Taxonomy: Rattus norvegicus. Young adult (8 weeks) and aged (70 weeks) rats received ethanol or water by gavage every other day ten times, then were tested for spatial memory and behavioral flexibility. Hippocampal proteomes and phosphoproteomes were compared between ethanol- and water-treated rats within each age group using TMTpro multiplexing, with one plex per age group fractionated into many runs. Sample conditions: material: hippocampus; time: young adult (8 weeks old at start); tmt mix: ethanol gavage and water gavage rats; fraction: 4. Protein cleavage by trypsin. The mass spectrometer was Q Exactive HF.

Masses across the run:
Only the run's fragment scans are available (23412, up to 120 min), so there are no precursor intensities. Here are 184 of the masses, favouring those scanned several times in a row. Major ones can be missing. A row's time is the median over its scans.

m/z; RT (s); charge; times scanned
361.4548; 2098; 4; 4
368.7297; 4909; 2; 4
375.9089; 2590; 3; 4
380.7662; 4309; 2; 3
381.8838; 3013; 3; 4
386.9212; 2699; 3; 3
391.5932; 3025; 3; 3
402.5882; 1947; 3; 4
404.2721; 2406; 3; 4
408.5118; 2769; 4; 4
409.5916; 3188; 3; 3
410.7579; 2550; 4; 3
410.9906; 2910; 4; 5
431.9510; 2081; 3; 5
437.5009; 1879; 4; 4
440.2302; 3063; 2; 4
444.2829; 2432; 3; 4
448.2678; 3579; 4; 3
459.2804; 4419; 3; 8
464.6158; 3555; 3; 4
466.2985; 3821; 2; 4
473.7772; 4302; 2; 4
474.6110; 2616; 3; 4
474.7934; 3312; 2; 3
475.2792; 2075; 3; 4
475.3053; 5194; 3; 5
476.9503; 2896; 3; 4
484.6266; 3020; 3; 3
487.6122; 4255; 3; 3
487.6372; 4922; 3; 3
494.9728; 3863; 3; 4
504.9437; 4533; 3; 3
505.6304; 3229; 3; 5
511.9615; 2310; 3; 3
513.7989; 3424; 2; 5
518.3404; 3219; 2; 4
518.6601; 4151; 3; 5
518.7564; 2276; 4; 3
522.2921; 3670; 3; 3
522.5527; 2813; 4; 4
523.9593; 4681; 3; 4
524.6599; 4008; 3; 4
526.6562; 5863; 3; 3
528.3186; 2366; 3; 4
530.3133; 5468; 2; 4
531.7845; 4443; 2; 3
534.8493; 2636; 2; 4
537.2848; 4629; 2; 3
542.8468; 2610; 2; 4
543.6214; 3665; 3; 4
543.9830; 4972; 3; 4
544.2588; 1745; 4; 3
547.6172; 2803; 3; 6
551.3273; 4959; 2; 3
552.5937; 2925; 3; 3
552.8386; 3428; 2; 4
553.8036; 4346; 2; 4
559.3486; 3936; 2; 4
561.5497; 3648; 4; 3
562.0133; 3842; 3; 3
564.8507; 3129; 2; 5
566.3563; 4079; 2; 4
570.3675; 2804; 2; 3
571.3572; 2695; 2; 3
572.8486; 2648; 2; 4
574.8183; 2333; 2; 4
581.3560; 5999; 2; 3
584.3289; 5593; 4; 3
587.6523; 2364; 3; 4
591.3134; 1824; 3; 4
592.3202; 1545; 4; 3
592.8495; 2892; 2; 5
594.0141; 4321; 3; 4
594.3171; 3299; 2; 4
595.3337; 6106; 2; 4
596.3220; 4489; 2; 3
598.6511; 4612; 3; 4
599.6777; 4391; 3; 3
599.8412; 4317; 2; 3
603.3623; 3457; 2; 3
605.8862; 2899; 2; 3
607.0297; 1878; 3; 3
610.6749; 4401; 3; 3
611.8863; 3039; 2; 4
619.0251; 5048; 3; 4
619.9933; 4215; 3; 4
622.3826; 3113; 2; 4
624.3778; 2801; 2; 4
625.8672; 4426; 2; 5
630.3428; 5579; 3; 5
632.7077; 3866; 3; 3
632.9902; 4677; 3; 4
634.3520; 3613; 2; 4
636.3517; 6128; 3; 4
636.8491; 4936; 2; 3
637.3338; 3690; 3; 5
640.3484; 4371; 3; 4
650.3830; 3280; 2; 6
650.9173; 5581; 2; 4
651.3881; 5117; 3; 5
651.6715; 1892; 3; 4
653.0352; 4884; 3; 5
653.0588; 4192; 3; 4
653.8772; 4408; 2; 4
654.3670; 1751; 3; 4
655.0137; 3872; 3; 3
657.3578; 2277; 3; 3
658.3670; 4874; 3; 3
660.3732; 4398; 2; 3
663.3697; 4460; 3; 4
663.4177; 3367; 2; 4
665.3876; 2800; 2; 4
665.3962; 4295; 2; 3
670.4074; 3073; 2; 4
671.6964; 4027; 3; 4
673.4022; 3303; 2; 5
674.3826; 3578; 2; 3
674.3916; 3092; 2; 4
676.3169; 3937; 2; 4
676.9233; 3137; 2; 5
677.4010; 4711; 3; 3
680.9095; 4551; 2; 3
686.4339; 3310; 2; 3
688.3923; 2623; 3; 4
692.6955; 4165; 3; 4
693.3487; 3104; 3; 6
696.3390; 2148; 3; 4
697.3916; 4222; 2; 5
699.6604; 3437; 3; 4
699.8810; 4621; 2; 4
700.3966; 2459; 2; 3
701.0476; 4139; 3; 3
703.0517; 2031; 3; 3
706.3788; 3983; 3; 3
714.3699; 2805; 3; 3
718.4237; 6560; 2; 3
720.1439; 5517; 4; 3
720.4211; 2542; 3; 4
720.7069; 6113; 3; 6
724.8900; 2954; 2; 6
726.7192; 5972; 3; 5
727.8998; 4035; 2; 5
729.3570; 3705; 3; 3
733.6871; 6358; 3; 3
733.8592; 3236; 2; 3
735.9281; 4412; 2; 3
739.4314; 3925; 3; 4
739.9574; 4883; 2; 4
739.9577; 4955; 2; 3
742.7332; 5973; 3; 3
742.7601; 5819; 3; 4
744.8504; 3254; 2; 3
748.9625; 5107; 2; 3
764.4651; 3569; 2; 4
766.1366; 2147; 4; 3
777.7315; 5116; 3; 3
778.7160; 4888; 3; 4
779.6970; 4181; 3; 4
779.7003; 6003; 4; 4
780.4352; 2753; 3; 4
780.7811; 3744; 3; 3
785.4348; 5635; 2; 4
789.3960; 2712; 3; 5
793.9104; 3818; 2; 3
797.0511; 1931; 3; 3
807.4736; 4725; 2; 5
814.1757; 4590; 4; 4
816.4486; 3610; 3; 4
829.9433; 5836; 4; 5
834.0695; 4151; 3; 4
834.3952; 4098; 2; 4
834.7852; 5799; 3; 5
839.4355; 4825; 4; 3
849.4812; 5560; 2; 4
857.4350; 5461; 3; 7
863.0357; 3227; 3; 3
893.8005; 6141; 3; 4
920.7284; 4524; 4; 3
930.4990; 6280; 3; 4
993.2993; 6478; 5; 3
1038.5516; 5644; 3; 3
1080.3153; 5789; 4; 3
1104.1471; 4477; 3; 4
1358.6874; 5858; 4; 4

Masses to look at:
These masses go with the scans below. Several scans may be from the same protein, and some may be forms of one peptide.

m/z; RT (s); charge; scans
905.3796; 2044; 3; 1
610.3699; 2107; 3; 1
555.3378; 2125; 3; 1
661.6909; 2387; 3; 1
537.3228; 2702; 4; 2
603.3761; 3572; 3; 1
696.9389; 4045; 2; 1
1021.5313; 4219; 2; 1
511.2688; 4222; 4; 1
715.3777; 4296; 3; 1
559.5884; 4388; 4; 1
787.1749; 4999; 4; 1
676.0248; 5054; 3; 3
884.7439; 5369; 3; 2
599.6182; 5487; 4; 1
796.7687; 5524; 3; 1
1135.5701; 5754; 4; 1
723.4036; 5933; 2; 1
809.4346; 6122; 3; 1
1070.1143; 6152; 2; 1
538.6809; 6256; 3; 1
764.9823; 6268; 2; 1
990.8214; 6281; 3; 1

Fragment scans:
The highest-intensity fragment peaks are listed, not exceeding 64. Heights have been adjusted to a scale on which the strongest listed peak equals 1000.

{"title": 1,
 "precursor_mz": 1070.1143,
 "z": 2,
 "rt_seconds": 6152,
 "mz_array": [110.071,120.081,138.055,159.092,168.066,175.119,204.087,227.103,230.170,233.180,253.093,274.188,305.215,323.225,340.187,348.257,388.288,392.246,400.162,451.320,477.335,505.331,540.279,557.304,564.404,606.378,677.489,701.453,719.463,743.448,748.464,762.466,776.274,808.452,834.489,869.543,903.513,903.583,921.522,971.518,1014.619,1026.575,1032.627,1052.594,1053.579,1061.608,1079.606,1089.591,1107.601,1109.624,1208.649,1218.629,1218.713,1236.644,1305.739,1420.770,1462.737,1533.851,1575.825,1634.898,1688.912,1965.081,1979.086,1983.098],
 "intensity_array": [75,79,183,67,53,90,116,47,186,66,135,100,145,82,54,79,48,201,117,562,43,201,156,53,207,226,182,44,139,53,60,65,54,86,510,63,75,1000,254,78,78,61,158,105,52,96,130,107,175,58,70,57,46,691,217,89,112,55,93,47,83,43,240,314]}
Fragment assignments:
ion	m/z
y1+ +K(tmtpro)	451.32
y2+ +L	564.40
y3+ +L	677.49
y5+ +PE	903.58
y6+ +E	1032.63
y7+ +W	1218.71
y8+ +S	1305.74
y9+ +D	1420.77
y10+ +L	1533.85
y11+ +T	1634.90
b1+ +(tmtpro)-S	392.25
b2+ +L	505.33
b3+ +T	606.38
b4+ +L	719.46
b5+ +D	834.49
b6+ +S	921.52
b7+ +W	1107.60
b8+ +E	1236.64
b10+ +PE	1462.74
b11+ +L	1575.83
b12+ +L	1688.91
y6-H2O+	1014.62
b4-H2O+	701.45
b6-H2O+	903.51
b7-H2O+	1089.59
b8-H2O+	1218.63
a2+	477.34
a7+	1079.61
a8+	1208.65
prec-NH3++	1061.61
int(EP)	227.10
int(PEL)	340.19
immonium W	159.09
tag ion	305.22
What it could be:
  (tmtpro)-SLTLDSWEPELLK(tmtpro) 0.99
Protein: Arf-GAP with coiled-coil, ANK repeat and PH domain-containing protein (Acap3, A0A8I6A5L6)

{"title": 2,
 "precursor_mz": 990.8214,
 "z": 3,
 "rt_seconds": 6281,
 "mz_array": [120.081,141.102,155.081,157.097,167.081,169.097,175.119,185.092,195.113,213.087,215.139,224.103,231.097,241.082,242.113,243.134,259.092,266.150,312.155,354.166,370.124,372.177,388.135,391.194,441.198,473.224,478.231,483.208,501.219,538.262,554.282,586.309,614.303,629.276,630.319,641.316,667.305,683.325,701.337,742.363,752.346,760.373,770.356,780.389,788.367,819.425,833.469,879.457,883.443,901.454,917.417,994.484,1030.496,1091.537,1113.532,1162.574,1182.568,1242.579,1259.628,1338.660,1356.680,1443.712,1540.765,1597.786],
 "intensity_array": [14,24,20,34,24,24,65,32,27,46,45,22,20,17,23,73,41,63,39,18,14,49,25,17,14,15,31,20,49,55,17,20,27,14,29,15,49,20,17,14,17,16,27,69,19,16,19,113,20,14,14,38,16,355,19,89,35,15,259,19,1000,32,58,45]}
Fragment assignments:
ion	m/z
y1+ +R	175.12
y3+ +TD	391.19
y4+ +F	538.26
y5+ +E	667.31
y6+ +L	780.39
y7+ +V	879.46
y8+ +D	994.48
y9+ +P	1091.54
y10+ +A	1162.57
y11+ +P	1259.63
y11++	630.32
y12+ +P	1356.68
y13+ +S	1443.71
y14+ +P	1540.77
y15+ +G	1597.79
b2+ +LE	243.13
b3+ +E	372.18
b4+ +E	501.22
b5+ +L	614.30
b6+ +S	701.34
b7+ +S	788.37
b8+ +L	901.45
b9+ +E	1030.50
y12-H2O+	1338.66
b3-H2O+	354.17
b4-H2O+	483.21
b6-H2O+	683.33
b7-H2O+	770.36
b8-H2O+	883.44
b10-H2O+	1113.53
b11-H2O+	1242.58
a2+	215.14
a4+	473.22
a5+	586.31
a7+	760.37
int(PA-CO)	141.10
int(GP)	155.08
int(PS-CO)	157.10
int(PS-H2O)	167.08
int(PA)	169.10
int(PS)	185.09
int(PP)	195.11
int(PD)	213.09
int(GPS-H2O)	224.10
int(ET)	231.10
int(EE-H2O)	241.08
int(GPS)	242.11
int(EE)	259.09
int(PPA)	266.15
int(PDV)	312.16
int(EEE-H2O)	370.12
int(EEE)	388.14
int(PPAPD)	478.23
int(PDVLE)	554.28
immonium F	120.08
What it could be:
  LEEELSSLETELGPSPPAPDVLEFTDR 0.99
Protein: Vacuolar protein sorting-associated protein 51 homolog (Vps51, A6HZC7)

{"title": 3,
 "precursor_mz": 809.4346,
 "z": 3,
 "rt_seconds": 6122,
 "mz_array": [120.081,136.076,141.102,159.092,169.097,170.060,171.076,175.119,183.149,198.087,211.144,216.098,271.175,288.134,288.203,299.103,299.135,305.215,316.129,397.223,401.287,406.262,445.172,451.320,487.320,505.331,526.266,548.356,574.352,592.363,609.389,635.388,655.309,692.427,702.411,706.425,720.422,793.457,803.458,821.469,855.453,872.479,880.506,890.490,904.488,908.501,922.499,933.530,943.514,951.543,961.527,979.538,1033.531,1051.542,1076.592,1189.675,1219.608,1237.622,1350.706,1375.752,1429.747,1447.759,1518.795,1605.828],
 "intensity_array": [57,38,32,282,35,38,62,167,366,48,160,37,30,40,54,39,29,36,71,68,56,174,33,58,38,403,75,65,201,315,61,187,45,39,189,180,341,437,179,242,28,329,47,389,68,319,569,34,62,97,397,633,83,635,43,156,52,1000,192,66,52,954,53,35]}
Fragment assignments:
ion	m/z
y1+ +R	175.12
y2+ +I	288.20
y3+ +L	401.29
y4+ +F	548.36
y5+ +S	635.39
y6+ +A	706.43
y7+ +S	793.46
y8+ +E	922.50
y9+ +E	1051.54
y10+ +W	1237.62
y11+ +I	1350.71
y12+ +P	1447.76
y13+ +A	1518.80
y14+ +S	1605.83
b1+ +(tmtpro)-T	406.26
b2+ +V	505.33
b3+ +S	592.36
b4+ +Q	720.42
b5+ +T	821.47
b6+ +S	908.50
b7+ +A	979.54
b8+ +P	1076.59
b9+ +I	1189.68
b10+ +W	1375.75
y2-NH3+	271.18
y8-H2O+	904.49
y9-H2O+	1033.53
y10-H2O+	1219.61
y12-H2O+	1429.75
b2-H2O+	487.32
b3-H2O+	574.35
b4-H2O+	702.41
b5-H2O+	803.46
b6-H2O+	890.49
b7-H2O+	961.53
a4+	692.43
a6+	880.51
a7+	951.54
int(AP-CO)	141.10
int(AP)	169.10
int(PI-CO)	183.15
int(SQ-H2O)	198.09
int(PI)	211.14
int(SQ)	216.10
int(WE-CO)	288.13
int(WE)	316.13
int(PIW)	397.22
int(WEE)	445.17
int(PIWE)	526.27
int(PIWEE)	655.31
immonium F	120.08
immonium W	159.09
tag ion	305.22
What it could be:
  (tmtpro)-TVSQTSAPIWEESASFLIR 0.99
Protein: Extended synaptotagmin-1 (Esyt1, Q9Z1X1)

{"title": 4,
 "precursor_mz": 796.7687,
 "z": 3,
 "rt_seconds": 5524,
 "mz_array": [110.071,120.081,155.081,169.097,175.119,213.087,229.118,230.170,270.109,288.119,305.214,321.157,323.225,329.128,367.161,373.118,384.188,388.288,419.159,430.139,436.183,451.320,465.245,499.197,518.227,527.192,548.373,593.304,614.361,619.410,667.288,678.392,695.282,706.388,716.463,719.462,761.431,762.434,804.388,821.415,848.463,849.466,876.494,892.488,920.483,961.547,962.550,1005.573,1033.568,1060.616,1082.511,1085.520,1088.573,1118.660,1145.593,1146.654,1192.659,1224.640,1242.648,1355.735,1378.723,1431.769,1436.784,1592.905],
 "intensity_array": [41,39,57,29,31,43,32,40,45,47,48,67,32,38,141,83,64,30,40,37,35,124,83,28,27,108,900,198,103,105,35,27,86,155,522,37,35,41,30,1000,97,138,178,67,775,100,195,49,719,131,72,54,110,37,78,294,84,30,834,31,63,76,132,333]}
Fragment assignments:
ion	m/z
y1+ +K(tmtpro)	451.32
y2+ +P	548.37
y3+ +A	619.41
y4+ +P	716.46
y5+ +C(cam)	876.49
y7+ +PD	1088.57
y8+ +G	1145.59
y9+ +P	1242.65
y10+ +L	1355.74
b1+ +(tmtpro)-C(cam)	465.25
b2+ +Q	593.30
b3+ +L	706.39
b4+ +D	821.42
b5+ +V	920.48
b6+ +L	1033.57
b7+ +L	1146.65
y9-H2O+	1224.64
b4-NH3+	804.39
a3+	678.39
a5+	892.49
a6+	1005.57
a7+	1118.66
int(PG)	155.08
int(PA)	169.10
int(PD)	213.09
int(LD)	229.12
int(GPD)	270.11
int(C(cam)PA)	329.13
int(PGPD)	367.16
int(PDC(cam))	373.12
int(GPDC(cam))	430.14
int(PGPDC(cam))	527.19
tag ion	305.21
What it could be:
  (tmtpro)-C(cam)QLDVLLPGPDC(cam)PAPK(tmtpro) 0.99
Protein: CCN family member 3 (Ccn3, Q9QZQ5)

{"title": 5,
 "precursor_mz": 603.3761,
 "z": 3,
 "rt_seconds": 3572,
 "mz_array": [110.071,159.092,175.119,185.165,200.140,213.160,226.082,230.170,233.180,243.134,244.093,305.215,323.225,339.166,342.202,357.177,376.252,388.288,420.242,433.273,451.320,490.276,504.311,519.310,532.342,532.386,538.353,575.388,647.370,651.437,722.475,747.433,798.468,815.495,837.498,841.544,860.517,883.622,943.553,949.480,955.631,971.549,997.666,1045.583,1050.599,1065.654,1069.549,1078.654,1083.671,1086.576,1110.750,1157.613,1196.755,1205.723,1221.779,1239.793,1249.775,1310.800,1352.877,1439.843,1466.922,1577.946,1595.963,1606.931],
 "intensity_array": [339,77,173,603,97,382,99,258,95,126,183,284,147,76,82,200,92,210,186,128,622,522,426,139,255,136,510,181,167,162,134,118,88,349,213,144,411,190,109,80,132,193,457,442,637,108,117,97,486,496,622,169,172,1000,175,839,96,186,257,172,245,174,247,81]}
Fragment assignments:
ion	m/z
y1+ +K(tmtpro)	451.32
y2+ +K(tmtpro)	883.62
y3+ +N	997.67
y4+ +L	1110.75
y5+ +E	1239.79
y6+ +I	1352.88
y7+ +N	1466.92
y8+ +E	1595.96
b2+ +VL	213.16
b3+ +E	342.20
y5-H2O+	1221.78
y8-H2O+	1577.95
a2+	185.17
int(LEN-H2O)	339.17
int(LEN)	357.18
tag ion	305.22
What it could be:
  VLENIELNK(tmtpro)K(tmtpro) 0.99
Protein: Eukaryotic translation initiation factor 3 subunit L (Eif3l, A0A8I5ZLD0)

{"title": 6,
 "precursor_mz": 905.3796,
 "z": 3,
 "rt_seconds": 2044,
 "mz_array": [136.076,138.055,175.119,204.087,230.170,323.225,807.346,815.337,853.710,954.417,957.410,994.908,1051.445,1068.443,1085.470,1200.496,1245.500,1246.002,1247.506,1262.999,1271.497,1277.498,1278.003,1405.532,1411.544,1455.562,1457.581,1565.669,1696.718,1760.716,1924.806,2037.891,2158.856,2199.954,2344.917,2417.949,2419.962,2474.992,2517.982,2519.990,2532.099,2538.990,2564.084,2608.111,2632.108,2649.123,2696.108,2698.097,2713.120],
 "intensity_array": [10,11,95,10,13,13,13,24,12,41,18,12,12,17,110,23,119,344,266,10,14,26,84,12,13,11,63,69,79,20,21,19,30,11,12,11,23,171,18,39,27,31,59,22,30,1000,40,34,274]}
Fragment assignments:
ion	m/z
y1+ +R	175.12
y8+	957.41
y9+ +Q	1085.47
y10+ +D	1200.50
y12+ +PC(cam)	1457.58
y13++ +R	807.35
y14+ +M(ox)	1760.72
b6+	954.42
b11++	815.34
b15++	994.91
b16++ +L	1051.45
y9-NH3+	1068.44
y14-CH4SO+	1696.72
b11-CH4SO+	1565.67
b15-CH4SO+	1924.81
b16-CH4SO+	2037.89
immonium Y	136.08
What it could be:
  (tmtpro)-GESC(cam)SEM(ox)RPC(cam)DQSSGLYC(cam)DR 0.90
Protein: CCN family member 3 (Ccn3, Q9QZQ5)

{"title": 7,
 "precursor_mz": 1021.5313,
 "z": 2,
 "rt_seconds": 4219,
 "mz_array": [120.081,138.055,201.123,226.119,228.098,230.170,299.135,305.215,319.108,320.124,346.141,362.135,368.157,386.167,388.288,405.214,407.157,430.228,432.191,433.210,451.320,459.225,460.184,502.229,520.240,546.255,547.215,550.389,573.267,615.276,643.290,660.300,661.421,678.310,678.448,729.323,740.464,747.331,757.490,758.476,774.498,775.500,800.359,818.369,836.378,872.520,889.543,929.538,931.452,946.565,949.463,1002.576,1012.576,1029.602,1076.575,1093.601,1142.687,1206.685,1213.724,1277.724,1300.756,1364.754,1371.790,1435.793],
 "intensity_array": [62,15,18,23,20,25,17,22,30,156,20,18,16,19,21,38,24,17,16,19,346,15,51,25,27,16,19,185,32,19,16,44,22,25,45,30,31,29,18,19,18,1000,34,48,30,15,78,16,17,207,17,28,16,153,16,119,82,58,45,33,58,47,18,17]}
Fragment assignments:
ion	m/z
y1+ +K(tmtpro)	451.32
y2+ +V	550.39
y3+ +Q	678.45
y4+ +P	775.50
y5+ +N	889.54
y6+ +G	946.57
y7+ +M(ox)	1093.60
y8+ +I	1206.69
y9+ +A	1277.72
y10+ +S	1364.75
y11+ +A	1435.79
b3+ +FGD	320.12
b4+ +L	433.21
b5+ +S	520.24
b7+ +SA	678.31
b9+ +SA	836.38
b10+ +I	949.46
y3-NH3+	661.42
y4-H2O+	757.49
y4-NH3+	758.48
y5-NH3+	872.52
y6-NH3+	929.54
y7-CH4SO+	1029.60
y7-NH3+	1076.58
y8-CH4SO+	1142.69
y9-CH4SO+	1213.72
y10-CH4SO+	1300.76
y11-CH4SO+	1371.79
b5-H2O+	502.23
b7-H2O+	660.30
b8-H2O+	747.33
b9-H2O+	818.37
b10-H2O+	931.45
a4+	405.21
int(LS)	201.12
int(PQ)	226.12
int(M(ox)GN)	319.11
int(IM(ox)GN)	432.19
immonium F	120.08
tag ion	305.22
What it could be:
  FGDLSSASAIM(ox)GNPQVK(tmtpro) 0.99
Protein: Hemoglobin subunit beta-2 (P11517) (or a close relative)

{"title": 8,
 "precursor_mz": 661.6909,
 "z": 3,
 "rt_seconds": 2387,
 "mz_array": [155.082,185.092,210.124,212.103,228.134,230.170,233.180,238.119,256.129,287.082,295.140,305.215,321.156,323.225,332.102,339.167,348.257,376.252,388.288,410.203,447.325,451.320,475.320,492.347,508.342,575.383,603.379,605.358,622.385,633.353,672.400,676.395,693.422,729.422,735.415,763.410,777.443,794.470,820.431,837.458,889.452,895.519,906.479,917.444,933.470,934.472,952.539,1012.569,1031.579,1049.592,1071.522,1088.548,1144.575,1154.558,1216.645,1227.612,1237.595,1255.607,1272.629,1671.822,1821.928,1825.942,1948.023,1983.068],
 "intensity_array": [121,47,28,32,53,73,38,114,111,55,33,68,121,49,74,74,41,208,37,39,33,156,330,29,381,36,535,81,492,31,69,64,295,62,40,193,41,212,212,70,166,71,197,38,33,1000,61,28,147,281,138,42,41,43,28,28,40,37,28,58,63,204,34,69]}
Fragment assignments:
ion	m/z
y1+ +K(tmtpro)	451.32
y2+ +G	508.34
y3+ +N	622.39
y4+ +A	693.42
y5+ +T	794.47
y6+ +T	895.52
y7+ +G	952.54
y8+ +P	1049.59
b1+ +(tmtpro)-A	376.25
b2+ +V	475.32
b3+ +Q	603.38
b4+ +C(cam)	763.41
b5+ +G	820.43
b6+ +N	934.47
b8+ +PG	1088.55
y3-NH3+	605.36
y4-NH3+	676.40
y5-NH3+	777.44
y8-H2O+	1031.58
b6-NH3+	917.44
b8-NH3+	1071.52
b10-H2O+	1272.63
a1+	348.26
a2+	447.33
a3+	575.38
a4+	735.42
a6+	906.48
prec+	1983.07
int(PG)	155.08
int(NP)	212.10
int(VQ)	228.13
int(PGT-H2O)	238.12
int(PGT)	256.13
int(C(cam)GN)	332.10
tag ion	305.22
What it could be:
  (tmtpro)-AVQC(cam)GNPGTTANGK(tmtpro) 0.99
Protein: CUB and sushi domain-containing protein 3 (Csmd3, A0A8I6A4X5)

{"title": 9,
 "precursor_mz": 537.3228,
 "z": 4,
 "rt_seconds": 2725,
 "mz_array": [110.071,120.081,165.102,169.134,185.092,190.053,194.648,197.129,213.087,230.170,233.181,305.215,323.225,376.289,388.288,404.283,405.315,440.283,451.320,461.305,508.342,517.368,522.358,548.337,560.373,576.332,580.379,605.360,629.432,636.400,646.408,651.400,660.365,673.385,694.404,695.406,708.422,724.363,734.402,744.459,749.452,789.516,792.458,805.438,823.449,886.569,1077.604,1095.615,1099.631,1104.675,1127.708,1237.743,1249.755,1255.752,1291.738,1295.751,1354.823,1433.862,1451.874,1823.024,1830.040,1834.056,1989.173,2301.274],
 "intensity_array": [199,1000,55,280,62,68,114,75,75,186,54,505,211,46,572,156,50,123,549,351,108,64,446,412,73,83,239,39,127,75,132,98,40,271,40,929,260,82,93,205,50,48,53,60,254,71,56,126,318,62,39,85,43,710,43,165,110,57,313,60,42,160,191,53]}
Fragment assignments:
ion	m/z
y1+ +K(tmtpro)	451.32
y2+ +A	522.36
y3+ +E	651.40
y4+ +G	708.42
y5+ +D	823.45
y6+ +K(tmtpro)	1255.75
y7+ +V	1354.82
y8+ +P	1451.87
b2+ +FK(tmtpro)	580.38
b3+ +D	695.41
b4+ +P	792.46
y5-H2O+	805.44
y6-H2O+	1237.74
y8-H2O+	1433.86
int(PV-CO)	169.13
int(DP-CO)	185.09
int(PV)	197.13
int(DP)	213.09
int(K(tmtpro)D)	548.34
int(K(tmtpro)DG)	605.36
int(PVK(tmtpro))	629.43
int(K(tmtpro)DGE)	734.40
int(K(tmtpro)DPV)	744.46
immonium F	120.08
tag ion	305.22
What it could be:
  FK(tmtpro)DPVK(tmtpro)DGEAK(tmtpro) 0.99
Protein: V-type proton ATPase catalytic subunit A (Atp6v1a, A0A1W2Q641)

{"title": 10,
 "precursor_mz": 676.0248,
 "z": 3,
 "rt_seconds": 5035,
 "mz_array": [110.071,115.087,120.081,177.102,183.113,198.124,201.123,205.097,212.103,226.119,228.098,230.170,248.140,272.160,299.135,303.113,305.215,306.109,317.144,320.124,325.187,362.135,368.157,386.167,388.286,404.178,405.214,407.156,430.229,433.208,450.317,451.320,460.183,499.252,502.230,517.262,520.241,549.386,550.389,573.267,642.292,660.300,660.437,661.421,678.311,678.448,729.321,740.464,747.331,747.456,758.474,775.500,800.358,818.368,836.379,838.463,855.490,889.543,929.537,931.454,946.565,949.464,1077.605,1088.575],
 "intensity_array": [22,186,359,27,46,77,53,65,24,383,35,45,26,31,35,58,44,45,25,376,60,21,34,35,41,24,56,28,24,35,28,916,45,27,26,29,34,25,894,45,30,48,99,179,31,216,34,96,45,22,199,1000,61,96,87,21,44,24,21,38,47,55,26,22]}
Against scan 7, the neutral mass is about 16.00 Da lighter. Recurring here: that scan's b9+, b10+, y1+, y2+, y3+, y4+, y5+ and y6+. Moved by the same mass: that scan's y7+ to 1077.61.
Fragment assignments:
ion	m/z
y1+ +K(tmtpro)	451.32
y2+ +V	550.39
y3+ +Q	678.45
y4+ +P	775.50
y5+ +N	889.54
y6+ +G	946.57
y7+ +M	1077.61
b2+ +FG	205.10
b3+ +D	320.12
b4+ +L	433.21
b5+ +S	520.24
b7+ +SA	678.31
b9+ +SA	836.38
b10+ +I	949.46
y3-H2O+	660.44
y3-NH3+	661.42
y4-NH3+	758.47
y6-NH3+	929.54
b5-H2O+	502.23
b7-H2O+	660.30
b8-H2O+	747.33
b9-H2O+	818.37
b10-H2O+	931.45
a2+	177.10
a4+	405.21
int(LS-H2O)	183.11
int(PQ-CO)	198.12
int(LS)	201.12
int(NP)	212.10
int(PQ)	226.12
int(SAI)	272.16
int(MGN)	303.11
int(SASA)	317.14
int(PQV)	325.19
immonium F	120.08
tag ion	305.22
What it could be:
  FGDLSSASAIMGNPQVK(tmtpro) 0.99
Protein: Hemoglobin subunit beta-2 (P11517) (or a close relative)

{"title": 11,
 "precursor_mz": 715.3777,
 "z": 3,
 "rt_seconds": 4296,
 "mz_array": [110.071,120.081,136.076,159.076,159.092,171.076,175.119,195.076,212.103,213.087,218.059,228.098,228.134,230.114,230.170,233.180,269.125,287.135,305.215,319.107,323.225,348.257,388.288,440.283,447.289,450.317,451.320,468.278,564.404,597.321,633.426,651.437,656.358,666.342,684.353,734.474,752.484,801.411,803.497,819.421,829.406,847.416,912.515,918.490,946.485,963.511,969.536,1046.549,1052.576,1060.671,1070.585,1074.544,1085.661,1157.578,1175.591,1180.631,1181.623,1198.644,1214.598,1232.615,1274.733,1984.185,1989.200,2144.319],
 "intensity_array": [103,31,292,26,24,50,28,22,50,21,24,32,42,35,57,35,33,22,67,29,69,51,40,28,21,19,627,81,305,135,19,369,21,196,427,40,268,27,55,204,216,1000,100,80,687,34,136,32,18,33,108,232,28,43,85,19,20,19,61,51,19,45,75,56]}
Fragment assignments:
ion	m/z
y1+ +K(tmtpro)	451.32
y2+ +L	564.40
y3+ +S	651.44
y4+ +T	752.48
y5+ +C(cam)	912.52
y6+ +G	969.54
y7+ +T	1070.59
y8+ +Q	1198.64
b1+ +(tmtpro)-Y	468.28
b2+ +E	597.32
b3+ +S	684.35
b4+ +Y	847.42
b5+ +V	946.49
b6+ +Q	1074.54
b7+ +T	1175.59
b8+ +G	1232.62
y3-H2O+	633.43
y4-H2O+	734.47
y7-H2O+	1052.58
y8-H2O+	1180.63
y8-NH3+	1181.62
b3-H2O+	666.34
b4-H2O+	829.41
b7-H2O+	1157.58
b8-H2O+	1214.60
a1+	440.28
a3+	656.36
a4+	819.42
a5+	918.49
a6+	1046.55
int(TG)	159.08
int(QT-H2O)	212.10
int(GC(cam))	218.06
int(VQ)	228.13
int(QT)	230.11
int(QTG-H2O)	269.13
int(QTG)	287.14
int(TGC(cam))	319.11
immonium Y	136.08
tag ion	305.22
What it could be:
  (tmtpro)-YESYVQTGC(cam)TSLK(tmtpro) 0.99
Protein: Katanin p80 WD40 repeat-containing subunit B1 (Katnb1, A0A0G2JX20)

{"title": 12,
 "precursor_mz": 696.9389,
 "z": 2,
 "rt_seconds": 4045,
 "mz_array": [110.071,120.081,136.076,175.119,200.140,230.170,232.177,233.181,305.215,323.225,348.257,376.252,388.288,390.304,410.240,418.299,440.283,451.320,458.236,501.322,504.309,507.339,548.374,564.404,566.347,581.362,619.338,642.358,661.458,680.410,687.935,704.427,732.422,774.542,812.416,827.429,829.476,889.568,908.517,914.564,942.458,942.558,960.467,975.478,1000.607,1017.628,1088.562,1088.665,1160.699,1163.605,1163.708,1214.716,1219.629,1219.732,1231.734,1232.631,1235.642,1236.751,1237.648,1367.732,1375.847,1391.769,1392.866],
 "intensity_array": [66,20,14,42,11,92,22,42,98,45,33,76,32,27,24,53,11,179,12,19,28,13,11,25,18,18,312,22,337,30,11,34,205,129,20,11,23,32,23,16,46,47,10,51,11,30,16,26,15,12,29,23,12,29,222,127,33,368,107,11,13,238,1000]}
Fragment assignments:
ion	m/z
y1+ +K(tmtpro)	451.32
y2+ +L	564.40
y3+ +P	661.46
y4+ +L	774.54
y5+ +D	889.57
y6+ +Q	1017.63
b1+ +(tmtpro)-A	376.25
b2+ +Q	504.31
b3+ +D	619.34
b4+ +L	732.42
b5+ +P	829.48
b6+ +L	942.56
y6-NH3+	1000.61
a1+	348.26
a4+	704.43
a6+	914.56
prec-H2O++	687.94
prec+	1392.87
tag ion	305.22
What it could be:
  (tmtpro)-AQDLPLK(tmtpro) 0.99
Protein: Extended synaptotagmin-1 (Esyt1, Q9Z1X1)

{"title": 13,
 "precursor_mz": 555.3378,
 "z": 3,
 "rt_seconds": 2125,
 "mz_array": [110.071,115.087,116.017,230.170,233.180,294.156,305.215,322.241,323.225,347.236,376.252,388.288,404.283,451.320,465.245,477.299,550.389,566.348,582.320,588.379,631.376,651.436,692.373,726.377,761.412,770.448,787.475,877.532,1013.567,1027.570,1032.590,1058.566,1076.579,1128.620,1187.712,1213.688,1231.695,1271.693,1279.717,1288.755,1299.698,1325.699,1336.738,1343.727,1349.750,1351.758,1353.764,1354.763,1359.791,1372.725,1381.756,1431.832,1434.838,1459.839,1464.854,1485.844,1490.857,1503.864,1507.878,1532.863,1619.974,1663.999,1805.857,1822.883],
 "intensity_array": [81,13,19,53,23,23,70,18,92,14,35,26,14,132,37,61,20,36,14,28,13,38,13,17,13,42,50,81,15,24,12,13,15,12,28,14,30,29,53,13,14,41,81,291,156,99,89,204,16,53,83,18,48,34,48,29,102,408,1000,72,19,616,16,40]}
Fragment assignments:
ion	m/z
y1+ +K(tmtpro)	451.32
y2+ +V	550.39
y3+ +T	651.44
y5+ +PE	877.53
y8+ +PGR	1187.71
y9+ +T	1288.76
b1+ +(tmtpro)-A	376.25
b2+ +T	477.30
b4+ +PG	631.38
b5+ +R	787.48
b7+ +PE	1013.57
b9+ +TV	1213.69
b5-NH3+	770.45
prec+	1664.00
tag ion	305.22
What it could be:
  (tmtpro)-ATPGRPETVK(tmtpro) 0.90
Protein: APC regulator of WNT signaling pathway 2 (Apc2, A0ABK0LAD0)

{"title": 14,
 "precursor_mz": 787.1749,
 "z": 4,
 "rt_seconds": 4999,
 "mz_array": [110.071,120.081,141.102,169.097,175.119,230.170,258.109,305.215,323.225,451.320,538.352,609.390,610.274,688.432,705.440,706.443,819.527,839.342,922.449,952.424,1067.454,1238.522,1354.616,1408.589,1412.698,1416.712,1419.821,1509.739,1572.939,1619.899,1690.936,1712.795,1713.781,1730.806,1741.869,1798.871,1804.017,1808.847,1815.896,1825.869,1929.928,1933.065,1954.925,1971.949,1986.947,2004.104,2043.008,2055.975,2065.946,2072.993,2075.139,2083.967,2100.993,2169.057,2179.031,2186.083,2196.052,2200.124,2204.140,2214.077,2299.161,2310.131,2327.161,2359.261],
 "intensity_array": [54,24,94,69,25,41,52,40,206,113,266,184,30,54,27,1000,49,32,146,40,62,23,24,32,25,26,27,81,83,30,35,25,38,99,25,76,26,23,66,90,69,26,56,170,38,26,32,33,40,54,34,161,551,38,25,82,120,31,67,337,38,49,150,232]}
Fragment assignments:
ion	m/z
y1+ +K(tmtpro)	451.32
y2+ +S	538.35
y3+ +A	609.39
y4+ +P	706.44
y5+ +I	819.53
b14+	1730.81
b15++ +I	922.45
b16+ +Q	1971.95
b17+ +E	2100.99
b18+ +L	2214.08
b19+ +L	2327.16
y4-H2O+	688.43
b14-H2O+	1712.80
b14-NH3+	1713.78
b15-H2O+	1825.87
b16-NH3+	1954.93
b17-NH3+	2083.97
b18-H2O+	2196.05
b19-NH3+	2310.13
a17+	2072.99
a18+	2186.08
a19+	2299.16
int(PA-CO)	141.10
int(PA)	169.10
int(QE)	258.11
immonium H	110.07
immonium F	120.08
tag ion	305.22
What it could be:
  (tmtpro)-NGPGFHNDIDGNSTIQELLIPASK(tmtpro) 0.90
Protein: Far upstream element binding protein 3 (Fubp3, G3V829)

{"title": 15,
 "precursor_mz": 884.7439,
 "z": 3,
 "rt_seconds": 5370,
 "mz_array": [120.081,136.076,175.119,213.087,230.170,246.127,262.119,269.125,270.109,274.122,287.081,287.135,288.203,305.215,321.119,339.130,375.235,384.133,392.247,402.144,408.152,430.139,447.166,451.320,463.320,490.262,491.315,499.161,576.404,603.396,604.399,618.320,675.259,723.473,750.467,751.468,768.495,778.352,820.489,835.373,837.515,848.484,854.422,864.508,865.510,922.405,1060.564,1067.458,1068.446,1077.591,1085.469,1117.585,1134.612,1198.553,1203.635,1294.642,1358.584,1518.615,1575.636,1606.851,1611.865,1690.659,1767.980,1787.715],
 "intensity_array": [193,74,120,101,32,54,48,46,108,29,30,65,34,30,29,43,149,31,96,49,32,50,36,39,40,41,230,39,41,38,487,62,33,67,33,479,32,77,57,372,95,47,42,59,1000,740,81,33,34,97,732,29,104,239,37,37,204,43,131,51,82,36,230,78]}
Fragment assignments:
ion	m/z
y1+ +R	175.12
y2+ +L	288.20
y3+ +S	375.24
y4+ +D	490.26
y5+ +Q	618.32
y6+ +C(cam)	778.35
y7+ +G	835.37
y8+ +S	922.41
y9+ +Y	1085.47
y10+ +L	1198.55
y11+ +C(cam)	1358.58
y12+ +C(cam)	1518.62
y13+ +G	1575.64
y14+ +D	1690.66
y15+ +P	1787.72
b1+ +(tmtpro)-S	392.25
b2+ +V	491.32
b3+ +L	604.40
b4+ +F	751.47
b5+ +N	865.51
b7+ +PD	1077.59
b8+ +G	1134.61
b9+ +C(cam)	1294.64
y9-H2O+	1067.46
y9-NH3+	1068.45
b5-NH3+	848.48
b7-NH3+	1060.56
b8-NH3+	1117.59
a2+	463.32
a3+	576.40
a4+	723.47
a5+	837.52
int(PD)	213.09
int(C(cam)L-CO)	246.13
int(FN)	262.12
int(PDG)	270.11
int(C(cam)L)	274.12
int(PDGC(cam))	430.14
immonium F	120.08
immonium Y	136.08
tag ion	305.22
What it could be:
  (tmtpro)-SVLFNPDGC(cam)C(cam)LYSGC(cam)QDSLR 0.99
Protein: Katanin p80 WD40 repeat-containing subunit B1 (Katnb1, A0A0G2JX20)

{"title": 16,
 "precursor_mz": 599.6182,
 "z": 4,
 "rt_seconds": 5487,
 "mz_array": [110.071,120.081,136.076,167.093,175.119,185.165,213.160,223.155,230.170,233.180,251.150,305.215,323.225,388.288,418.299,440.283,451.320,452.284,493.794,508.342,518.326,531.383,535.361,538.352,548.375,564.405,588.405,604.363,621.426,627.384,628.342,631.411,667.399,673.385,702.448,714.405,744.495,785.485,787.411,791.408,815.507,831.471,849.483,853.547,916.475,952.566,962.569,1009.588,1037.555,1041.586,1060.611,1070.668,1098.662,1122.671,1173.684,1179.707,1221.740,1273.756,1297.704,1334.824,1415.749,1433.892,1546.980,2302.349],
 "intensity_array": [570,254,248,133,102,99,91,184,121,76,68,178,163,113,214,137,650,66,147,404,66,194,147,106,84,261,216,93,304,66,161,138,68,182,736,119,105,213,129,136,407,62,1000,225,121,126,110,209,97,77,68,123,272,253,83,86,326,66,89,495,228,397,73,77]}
Fragment assignments:
ion	m/z
y1+ +K(tmtpro)	451.32
y2+ +G	508.34
y3+ +L	621.43
y4+ +H(cam)	815.51
y5+ +H	952.57
y6+ +G	1009.59
y7+ +L	1122.67
y8+ +V	1221.74
y9+ +I	1334.82
y10+ +V	1433.89
y11+ +I	1546.98
b1+ +(tmtpro)-L	418.30
b2+ +L	531.38
b3+ +G	588.41
b4+ +N	702.45
b5+ +M(ox)	849.48
b6+ +I	962.57
b5-CH4SO+	785.49
b5-H2O+	831.47
int(IV-CO)	185.17
int(IV)	213.16
immonium H	110.07
tag ion	305.22
What it could be:
  (tmtpro)-LLGNM(ox)IVIVLGHH(cam)LGK(tmtpro) 0.90
Protein: Hemoglobin subunit beta-2 (P11517) (or a close relative)

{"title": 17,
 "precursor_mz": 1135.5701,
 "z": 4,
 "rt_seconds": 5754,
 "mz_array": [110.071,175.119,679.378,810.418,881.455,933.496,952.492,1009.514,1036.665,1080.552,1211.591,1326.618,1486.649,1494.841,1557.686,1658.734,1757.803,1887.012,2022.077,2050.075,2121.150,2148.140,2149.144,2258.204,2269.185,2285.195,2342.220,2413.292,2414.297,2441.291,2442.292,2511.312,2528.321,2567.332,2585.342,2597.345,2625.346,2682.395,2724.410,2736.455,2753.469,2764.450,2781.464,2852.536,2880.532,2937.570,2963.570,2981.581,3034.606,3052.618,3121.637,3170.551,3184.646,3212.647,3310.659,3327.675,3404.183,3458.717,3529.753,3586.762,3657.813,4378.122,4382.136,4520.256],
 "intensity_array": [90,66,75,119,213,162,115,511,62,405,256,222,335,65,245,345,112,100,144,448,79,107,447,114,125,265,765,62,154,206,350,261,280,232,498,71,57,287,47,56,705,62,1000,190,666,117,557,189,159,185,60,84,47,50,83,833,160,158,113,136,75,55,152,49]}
Fragment assignments:
ion	m/z
y1+ +R	175.12
y5+	679.38
y6+ +M	810.42
y7+ +A	881.46
y8+ +A	952.49
y9+ +G	1009.51
y10+ +A	1080.55
y11+ +M	1211.59
y12+ +D	1326.62
y13+ +C(cam)	1486.65
y14+ +A	1557.69
y15+ +T	1658.73
y16+ +V	1757.80
b5+	933.50
b7+ +K(tmtpro)E	1494.84
b11+	1887.01
b12+ +Y	2050.08
b13+ +V	2149.14
b16+ +HGV	2442.29
b14-NH3+	2269.19
b17-H2O+	2511.31
b20-H2O+	2764.45
b25-H2O+	3310.66
a12+	2022.08
a13+	2121.15
a16+	2414.30
immonium H	110.07
What it could be:
  (tmtpro)-IRDEDK(tmtpro)ESTFGYVHGVSGPVVTAC(cam)DMAGAAMYELVR 0.99
Protein: V-type proton ATPase catalytic subunit A (Atp6v1a, A0A1W2Q641)

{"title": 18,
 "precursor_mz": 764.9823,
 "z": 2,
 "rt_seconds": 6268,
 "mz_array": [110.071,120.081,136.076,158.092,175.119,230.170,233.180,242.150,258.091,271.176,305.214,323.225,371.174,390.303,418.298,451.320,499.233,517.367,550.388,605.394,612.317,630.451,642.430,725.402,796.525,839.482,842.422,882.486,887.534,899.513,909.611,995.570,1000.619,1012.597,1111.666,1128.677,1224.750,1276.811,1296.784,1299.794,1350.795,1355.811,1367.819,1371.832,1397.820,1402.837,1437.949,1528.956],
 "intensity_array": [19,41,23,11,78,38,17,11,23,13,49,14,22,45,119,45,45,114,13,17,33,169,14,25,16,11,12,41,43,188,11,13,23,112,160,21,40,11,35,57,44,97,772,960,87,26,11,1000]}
Fragment assignments:
ion	m/z
y1+ +R	175.12
y5+	642.43
y7+ +PC(cam)	899.51
y8+ +L	1012.60
y9+ +V	1111.67
b1+ +(tmtpro)-L	418.30
b2+ +V	517.37
b3+ +L	630.45
b5+ +PC(cam)	887.53
b6+ +L	1000.62
b7+ +Q	1128.68
y1-NH3+	158.09
y2-NH3+	271.18
y7-NH3+	882.49
y8-NH3+	995.57
a1+	390.30
prec+	1528.96
int(LPC(cam))	371.17
int(PC(cam)LQ)	499.23
int(PC(cam)LQL)	612.32
int(PC(cam)LQLL)	725.40
tag ion	305.21
What it could be:
  (tmtpro)-LVLPC(cam)LQLLR 0.99
Protein: Cytosolic carboxypeptidase 1 (Agtpbp1, A6KAI4)

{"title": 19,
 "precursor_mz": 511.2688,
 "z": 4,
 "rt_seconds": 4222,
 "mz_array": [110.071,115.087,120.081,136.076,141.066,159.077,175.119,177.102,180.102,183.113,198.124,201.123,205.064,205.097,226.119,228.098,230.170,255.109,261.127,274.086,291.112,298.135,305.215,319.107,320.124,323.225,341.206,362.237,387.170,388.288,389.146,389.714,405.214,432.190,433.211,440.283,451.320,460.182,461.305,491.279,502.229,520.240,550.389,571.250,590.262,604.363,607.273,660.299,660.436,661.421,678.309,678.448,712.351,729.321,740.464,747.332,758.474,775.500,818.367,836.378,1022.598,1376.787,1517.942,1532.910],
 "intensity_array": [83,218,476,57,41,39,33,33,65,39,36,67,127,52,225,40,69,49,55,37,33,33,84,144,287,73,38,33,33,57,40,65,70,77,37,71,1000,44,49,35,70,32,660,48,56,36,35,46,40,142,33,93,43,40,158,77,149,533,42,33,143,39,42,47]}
The same neutral mass as scan 7, in a different charge state and at about the same time. The peaks in common include scan 7's b4+, b5+, b7+, b9+, y1+, y2+, y3+ and y4+.
Fragment assignments:
ion	m/z
y1+ +K(tmtpro)	451.32
y2+ +V	550.39
y3+ +Q	678.45
y4+ +P	775.50
b2+ +FG	205.10
b3+ +D	320.12
b4+ +L	433.21
b5+ +S	520.24
b6+ +S	607.27
b7+ +A	678.31
b9+ +SA	836.38
y3-H2O+	660.44
y3-NH3+	661.42
y4-NH3+	758.47
b5-H2O+	502.23
b7-H2O+	660.30
b8-H2O+	747.33
b9-H2O+	818.37
a2+	177.10
a4+	405.21
int(SA-H2O)	141.07
int(SA)	159.08
int(LS-H2O)	183.11
int(PQ-CO)	198.12
int(LS)	201.12
int(M(ox)G)	205.06
int(PQ)	226.12
int(IM(ox))	261.13
int(M(ox)GN)	319.11
int(IM(ox)GN)	432.19
immonium F	120.08
tag ion	305.22
What it could be:
  FGDLSSASAIM(ox)GNPQVK(tmtpro) 0.99
Protein: Hemoglobin subunit beta-2 (P11517) (or a close relative)

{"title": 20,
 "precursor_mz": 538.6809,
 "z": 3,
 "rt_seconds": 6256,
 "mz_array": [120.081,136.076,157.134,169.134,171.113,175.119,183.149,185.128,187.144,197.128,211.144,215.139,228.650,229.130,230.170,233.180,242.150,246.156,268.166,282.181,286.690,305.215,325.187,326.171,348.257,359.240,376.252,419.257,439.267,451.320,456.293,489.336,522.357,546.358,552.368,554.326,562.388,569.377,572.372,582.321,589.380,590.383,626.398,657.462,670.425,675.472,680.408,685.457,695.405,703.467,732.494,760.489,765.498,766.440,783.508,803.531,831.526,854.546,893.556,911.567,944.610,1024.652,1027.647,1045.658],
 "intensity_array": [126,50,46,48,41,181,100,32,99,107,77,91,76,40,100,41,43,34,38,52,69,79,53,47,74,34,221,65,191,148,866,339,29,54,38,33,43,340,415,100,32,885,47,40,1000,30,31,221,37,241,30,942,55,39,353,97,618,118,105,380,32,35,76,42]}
Fragment assignments:
ion	m/z
y1+ +R	175.12
y2+ +A	246.16
y3+ +L	359.24
y4+ +P	456.29
y4++	228.65
y5+ +L	569.38
y6+ +T	670.43
y7+ +L	783.51
y8+ +A	854.55
y9+ +G	911.57
y10+ +L	1024.65
b1+ +(tmtpro)-A	376.25
b2+ +L	489.34
b3+ +T	590.38
b4+ +L	703.47
b5+ +G	760.49
b6+ +A	831.53
b7+ +L	944.61
b8+ +T	1045.66
y2-NH3+	229.13
y4-NH3+	439.27
y7-H2O+	765.50
y9-H2O+	893.56
b3-H2O+	572.37
b4-H2O+	685.46
b8-H2O+	1027.65
a1+	348.26
a3+	562.39
a4+	675.47
a5+	732.49
a6+	803.53
int(AL-CO)	157.13
int(LG)	171.11
int(LP-CO)	183.15
int(AL)	185.13
int(LT-CO)	187.14
int(LT-H2O)	197.13
int(LP)	211.14
int(LT)	215.14
int(LGA)	242.15
int(PLA)	282.18
tag ion	305.22
What it could be:
  (tmtpro)-ALTLGALTLPLAR 0.99
Protein: Extended synaptotagmin-1 (Esyt1, Q9Z1X1)

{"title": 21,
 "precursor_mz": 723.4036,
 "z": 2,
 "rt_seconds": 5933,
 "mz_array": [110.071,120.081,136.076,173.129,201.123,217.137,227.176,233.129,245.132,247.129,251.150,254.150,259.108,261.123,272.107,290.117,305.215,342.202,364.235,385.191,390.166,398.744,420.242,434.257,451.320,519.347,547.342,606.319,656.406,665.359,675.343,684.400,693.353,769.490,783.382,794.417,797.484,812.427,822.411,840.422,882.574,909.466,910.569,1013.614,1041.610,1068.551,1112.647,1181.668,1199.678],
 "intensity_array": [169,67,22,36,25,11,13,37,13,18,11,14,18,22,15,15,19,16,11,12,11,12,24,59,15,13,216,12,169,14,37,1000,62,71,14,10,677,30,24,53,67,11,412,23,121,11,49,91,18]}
Fragment assignments:
ion	m/z
y2+ +LD	247.13
b1+ +(tmtpro)-E	434.26
b2+ +L	547.34
b3+ +H	684.40
b4+ +L	797.48
b5+ +L	910.57
b6+ +M	1041.61
b7+ +A	1112.65
b8+ +S	1199.68
b8-H2O+	1181.67
a2+	519.35
a3+	656.41
a4+	769.49
a5+	882.57
a6+	1013.61
int(SL-CO)	173.13
int(SL)	201.12
int(LM-CO)	217.14
int(LL)	227.18
int(LM)	245.13
int(LH)	251.15
int(MAS-H2O)	272.11
int(MAS)	290.12
int(LHL)	364.24
immonium H	110.07
tag ion	305.22
What it could be:
  (tmtpro)-ELHLLMASLD 0.99
Protein: Katanin p80 WD40 repeat-containing subunit B1 (Katnb1, A0A0G2JX20)

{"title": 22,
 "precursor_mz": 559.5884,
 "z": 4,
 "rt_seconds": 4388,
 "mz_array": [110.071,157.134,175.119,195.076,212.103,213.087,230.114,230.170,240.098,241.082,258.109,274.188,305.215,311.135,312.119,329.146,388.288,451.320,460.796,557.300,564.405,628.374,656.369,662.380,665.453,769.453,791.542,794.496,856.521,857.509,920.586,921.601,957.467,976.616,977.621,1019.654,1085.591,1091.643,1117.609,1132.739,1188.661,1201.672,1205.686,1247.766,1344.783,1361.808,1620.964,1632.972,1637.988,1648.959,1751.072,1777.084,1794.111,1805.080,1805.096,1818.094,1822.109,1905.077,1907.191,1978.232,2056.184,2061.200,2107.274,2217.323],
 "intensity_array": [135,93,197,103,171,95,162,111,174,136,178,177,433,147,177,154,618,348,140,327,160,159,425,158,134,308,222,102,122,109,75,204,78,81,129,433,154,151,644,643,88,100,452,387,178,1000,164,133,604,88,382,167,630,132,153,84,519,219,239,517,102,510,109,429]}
Fragment assignments:
ion	m/z
y1+ +R	175.12
y4+ +ALK(tmtpro)	791.54
y5+ +E	920.59
y5++	460.80
y6+ +V	1019.65
y7+ +L	1132.74
y8+ +D	1247.77
y9+ +N	1361.81
y10+ +K(tmtpro)	1794.11
y11+ +L	1907.19
y12+ +A	1978.23
y13+ +E	2107.27
b2+ +QE	258.11
b3+ +A	329.15
y9-NH3+	1344.78
y10-NH3+	1777.08
b2-H2O+	240.10
b2-NH3+	241.08
b3-H2O+	311.14
b3-NH3+	312.12
b5-H2O+	856.52
b5-NH3+	857.51
b7-H2O+	1085.59
a2+	230.11
int(K(tmtpro)ND)	662.38
tag ion	305.22
What it could be:
  QEALK(tmtpro)NDLVEALK(tmtpro)R 0.99
Protein: F-actin-capping protein subunit beta (Capzb, Q5XI32)

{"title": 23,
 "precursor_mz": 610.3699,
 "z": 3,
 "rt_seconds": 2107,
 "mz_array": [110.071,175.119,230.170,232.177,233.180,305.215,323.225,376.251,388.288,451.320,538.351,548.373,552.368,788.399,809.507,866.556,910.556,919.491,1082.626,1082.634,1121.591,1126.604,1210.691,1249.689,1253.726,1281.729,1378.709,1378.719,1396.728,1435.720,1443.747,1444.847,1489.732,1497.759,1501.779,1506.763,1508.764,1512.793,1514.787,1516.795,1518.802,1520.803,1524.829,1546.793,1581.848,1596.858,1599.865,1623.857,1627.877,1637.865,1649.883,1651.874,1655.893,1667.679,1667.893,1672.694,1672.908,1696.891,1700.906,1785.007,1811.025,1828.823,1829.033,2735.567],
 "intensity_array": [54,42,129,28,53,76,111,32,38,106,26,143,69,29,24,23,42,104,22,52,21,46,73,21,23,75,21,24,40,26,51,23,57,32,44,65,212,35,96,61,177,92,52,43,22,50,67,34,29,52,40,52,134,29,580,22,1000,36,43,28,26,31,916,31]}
Fragment assignments:
ion	m/z
y1+ +K(tmtpro)	451.32
y2+ +P	548.37
b2+ +(tmtpro)-K(tmtpro)E	866.56
b4+ +TN(deam)	1082.63
b5+ +Q	1210.69
b6+ +A	1281.73
tag ion	305.22
What it could be:
  (tmtpro)-K(tmtpro)ETN(deam)QAPK(tmtpro) 0.75
  none of these 0.25
Protein: Leucine-rich repeat-containing protein 59 (Lrrc59, Q5RJR8), if the peptide is right

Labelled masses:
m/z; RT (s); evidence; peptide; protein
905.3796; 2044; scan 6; (tmtpro)-GESC(cam)SEM(ox)RPC(cam)DQSSGLYC(cam)DR; Ccn3
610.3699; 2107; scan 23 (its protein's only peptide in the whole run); (tmtpro)-K(tmtpro)ETN(deam)QAPK(tmtpro) (uncertain); Lrrc59, if the peptide is right (rests on one peptide)
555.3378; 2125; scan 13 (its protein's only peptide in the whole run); (tmtpro)-ATPGRPETVK(tmtpro); Apc2 (rests on one peptide)
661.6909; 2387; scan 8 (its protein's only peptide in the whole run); (tmtpro)-AVQC(cam)GNPGTTANGK(tmtpro); Csmd3 (rests on one peptide)
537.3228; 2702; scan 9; FK(tmtpro)DPVK(tmtpro)DGEAK(tmtpro); Atp6v1a
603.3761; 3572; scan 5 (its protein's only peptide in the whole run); VLENIELNK(tmtpro)K(tmtpro); Eif3l (rests on one peptide)
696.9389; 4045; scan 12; (tmtpro)-AQDLPLK(tmtpro); Esyt1
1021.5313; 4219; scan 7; FGDLSSASAIM(ox)GNPQVK(tmtpro); Hemoglobin subunit beta-2 (P11517) (or a close relative)
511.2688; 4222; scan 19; FGDLSSASAIM(ox)GNPQVK(tmtpro); Hemoglobin subunit beta-2 (P11517) (or a close relative)
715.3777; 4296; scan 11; (tmtpro)-YESYVQTGC(cam)TSLK(tmtpro); Katnb1
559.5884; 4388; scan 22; QEALK(tmtpro)NDLVEALK(tmtpro)R; Capzb
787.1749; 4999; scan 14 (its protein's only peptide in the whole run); (tmtpro)-NGPGFHNDIDGNSTIQELLIPASK(tmtpro); Fubp3 (rests on one peptide)
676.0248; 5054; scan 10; FGDLSSASAIMGNPQVK(tmtpro); Hemoglobin subunit beta-2 (P11517) (or a close relative)
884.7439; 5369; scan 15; (tmtpro)-SVLFNPDGC(cam)C(cam)LYSGC(cam)QDSLR; Katnb1
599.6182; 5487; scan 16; (tmtpro)-LLGNM(ox)IVIVLGHH(cam)LGK(tmtpro); Hemoglobin subunit beta-2 (P11517) (or a close relative)
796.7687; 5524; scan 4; (tmtpro)-C(cam)QLDVLLPGPDC(cam)PAPK(tmtpro); Ccn3
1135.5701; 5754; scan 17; (tmtpro)-IRDEDK(tmtpro)ESTFGYVHGVSGPVVTAC(cam)DMAGAAMYELVR; Atp6v1a
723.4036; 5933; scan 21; (tmtpro)-ELHLLMASLD; Katnb1
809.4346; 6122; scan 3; (tmtpro)-TVSQTSAPIWEESASFLIR; Esyt1
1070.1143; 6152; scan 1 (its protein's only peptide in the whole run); (tmtpro)-SLTLDSWEPELLK(tmtpro); Acap3 (rests on one peptide)
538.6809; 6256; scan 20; (tmtpro)-ALTLGALTLPLAR; Esyt1
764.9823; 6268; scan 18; (tmtpro)-LVLPC(cam)LQLLR; Agtpbp1
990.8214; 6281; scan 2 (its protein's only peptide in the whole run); LEEELSSLETELGPSPPAPDVLEFTDR; Vps51 (rests on one peptide)

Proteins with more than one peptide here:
- Scans 3, 12 and 20: 3 peptides of Extended synaptotagmin-1 (Esyt1, Q9Z1X1). These scans cover residues 479-485, 543-555 and 825-843 of its 1088 residues.
- Scans 4 and 6: 2 peptides of CCN family member 3 (Ccn3, Q9QZQ5). These scans cover residues 66-85 and 138-153 of its 351 residues.
- Scans 7, 10, 16 and 19: 2 peptides of Hemoglobin subunit beta-2 (P11517). These scans cover residues 46-62 and 106-121 of its 147 residues. 1 of the peptides could also come from a close relative.
- Scans 9 and 17: 2 peptides of V-type proton ATPase catalytic subunit A (Atp6v1a, A0A1W2Q641). These scans cover residues 55-90 and 632-642 of its 663 residues.
- Scans 11, 15 and 21: 3 peptides of Katanin p80 WD40 repeat-containing subunit B1 (Katnb1, A0A0G2JX20). These scans cover residues 236-255, 575-587 and 650-659 of its 659 residues.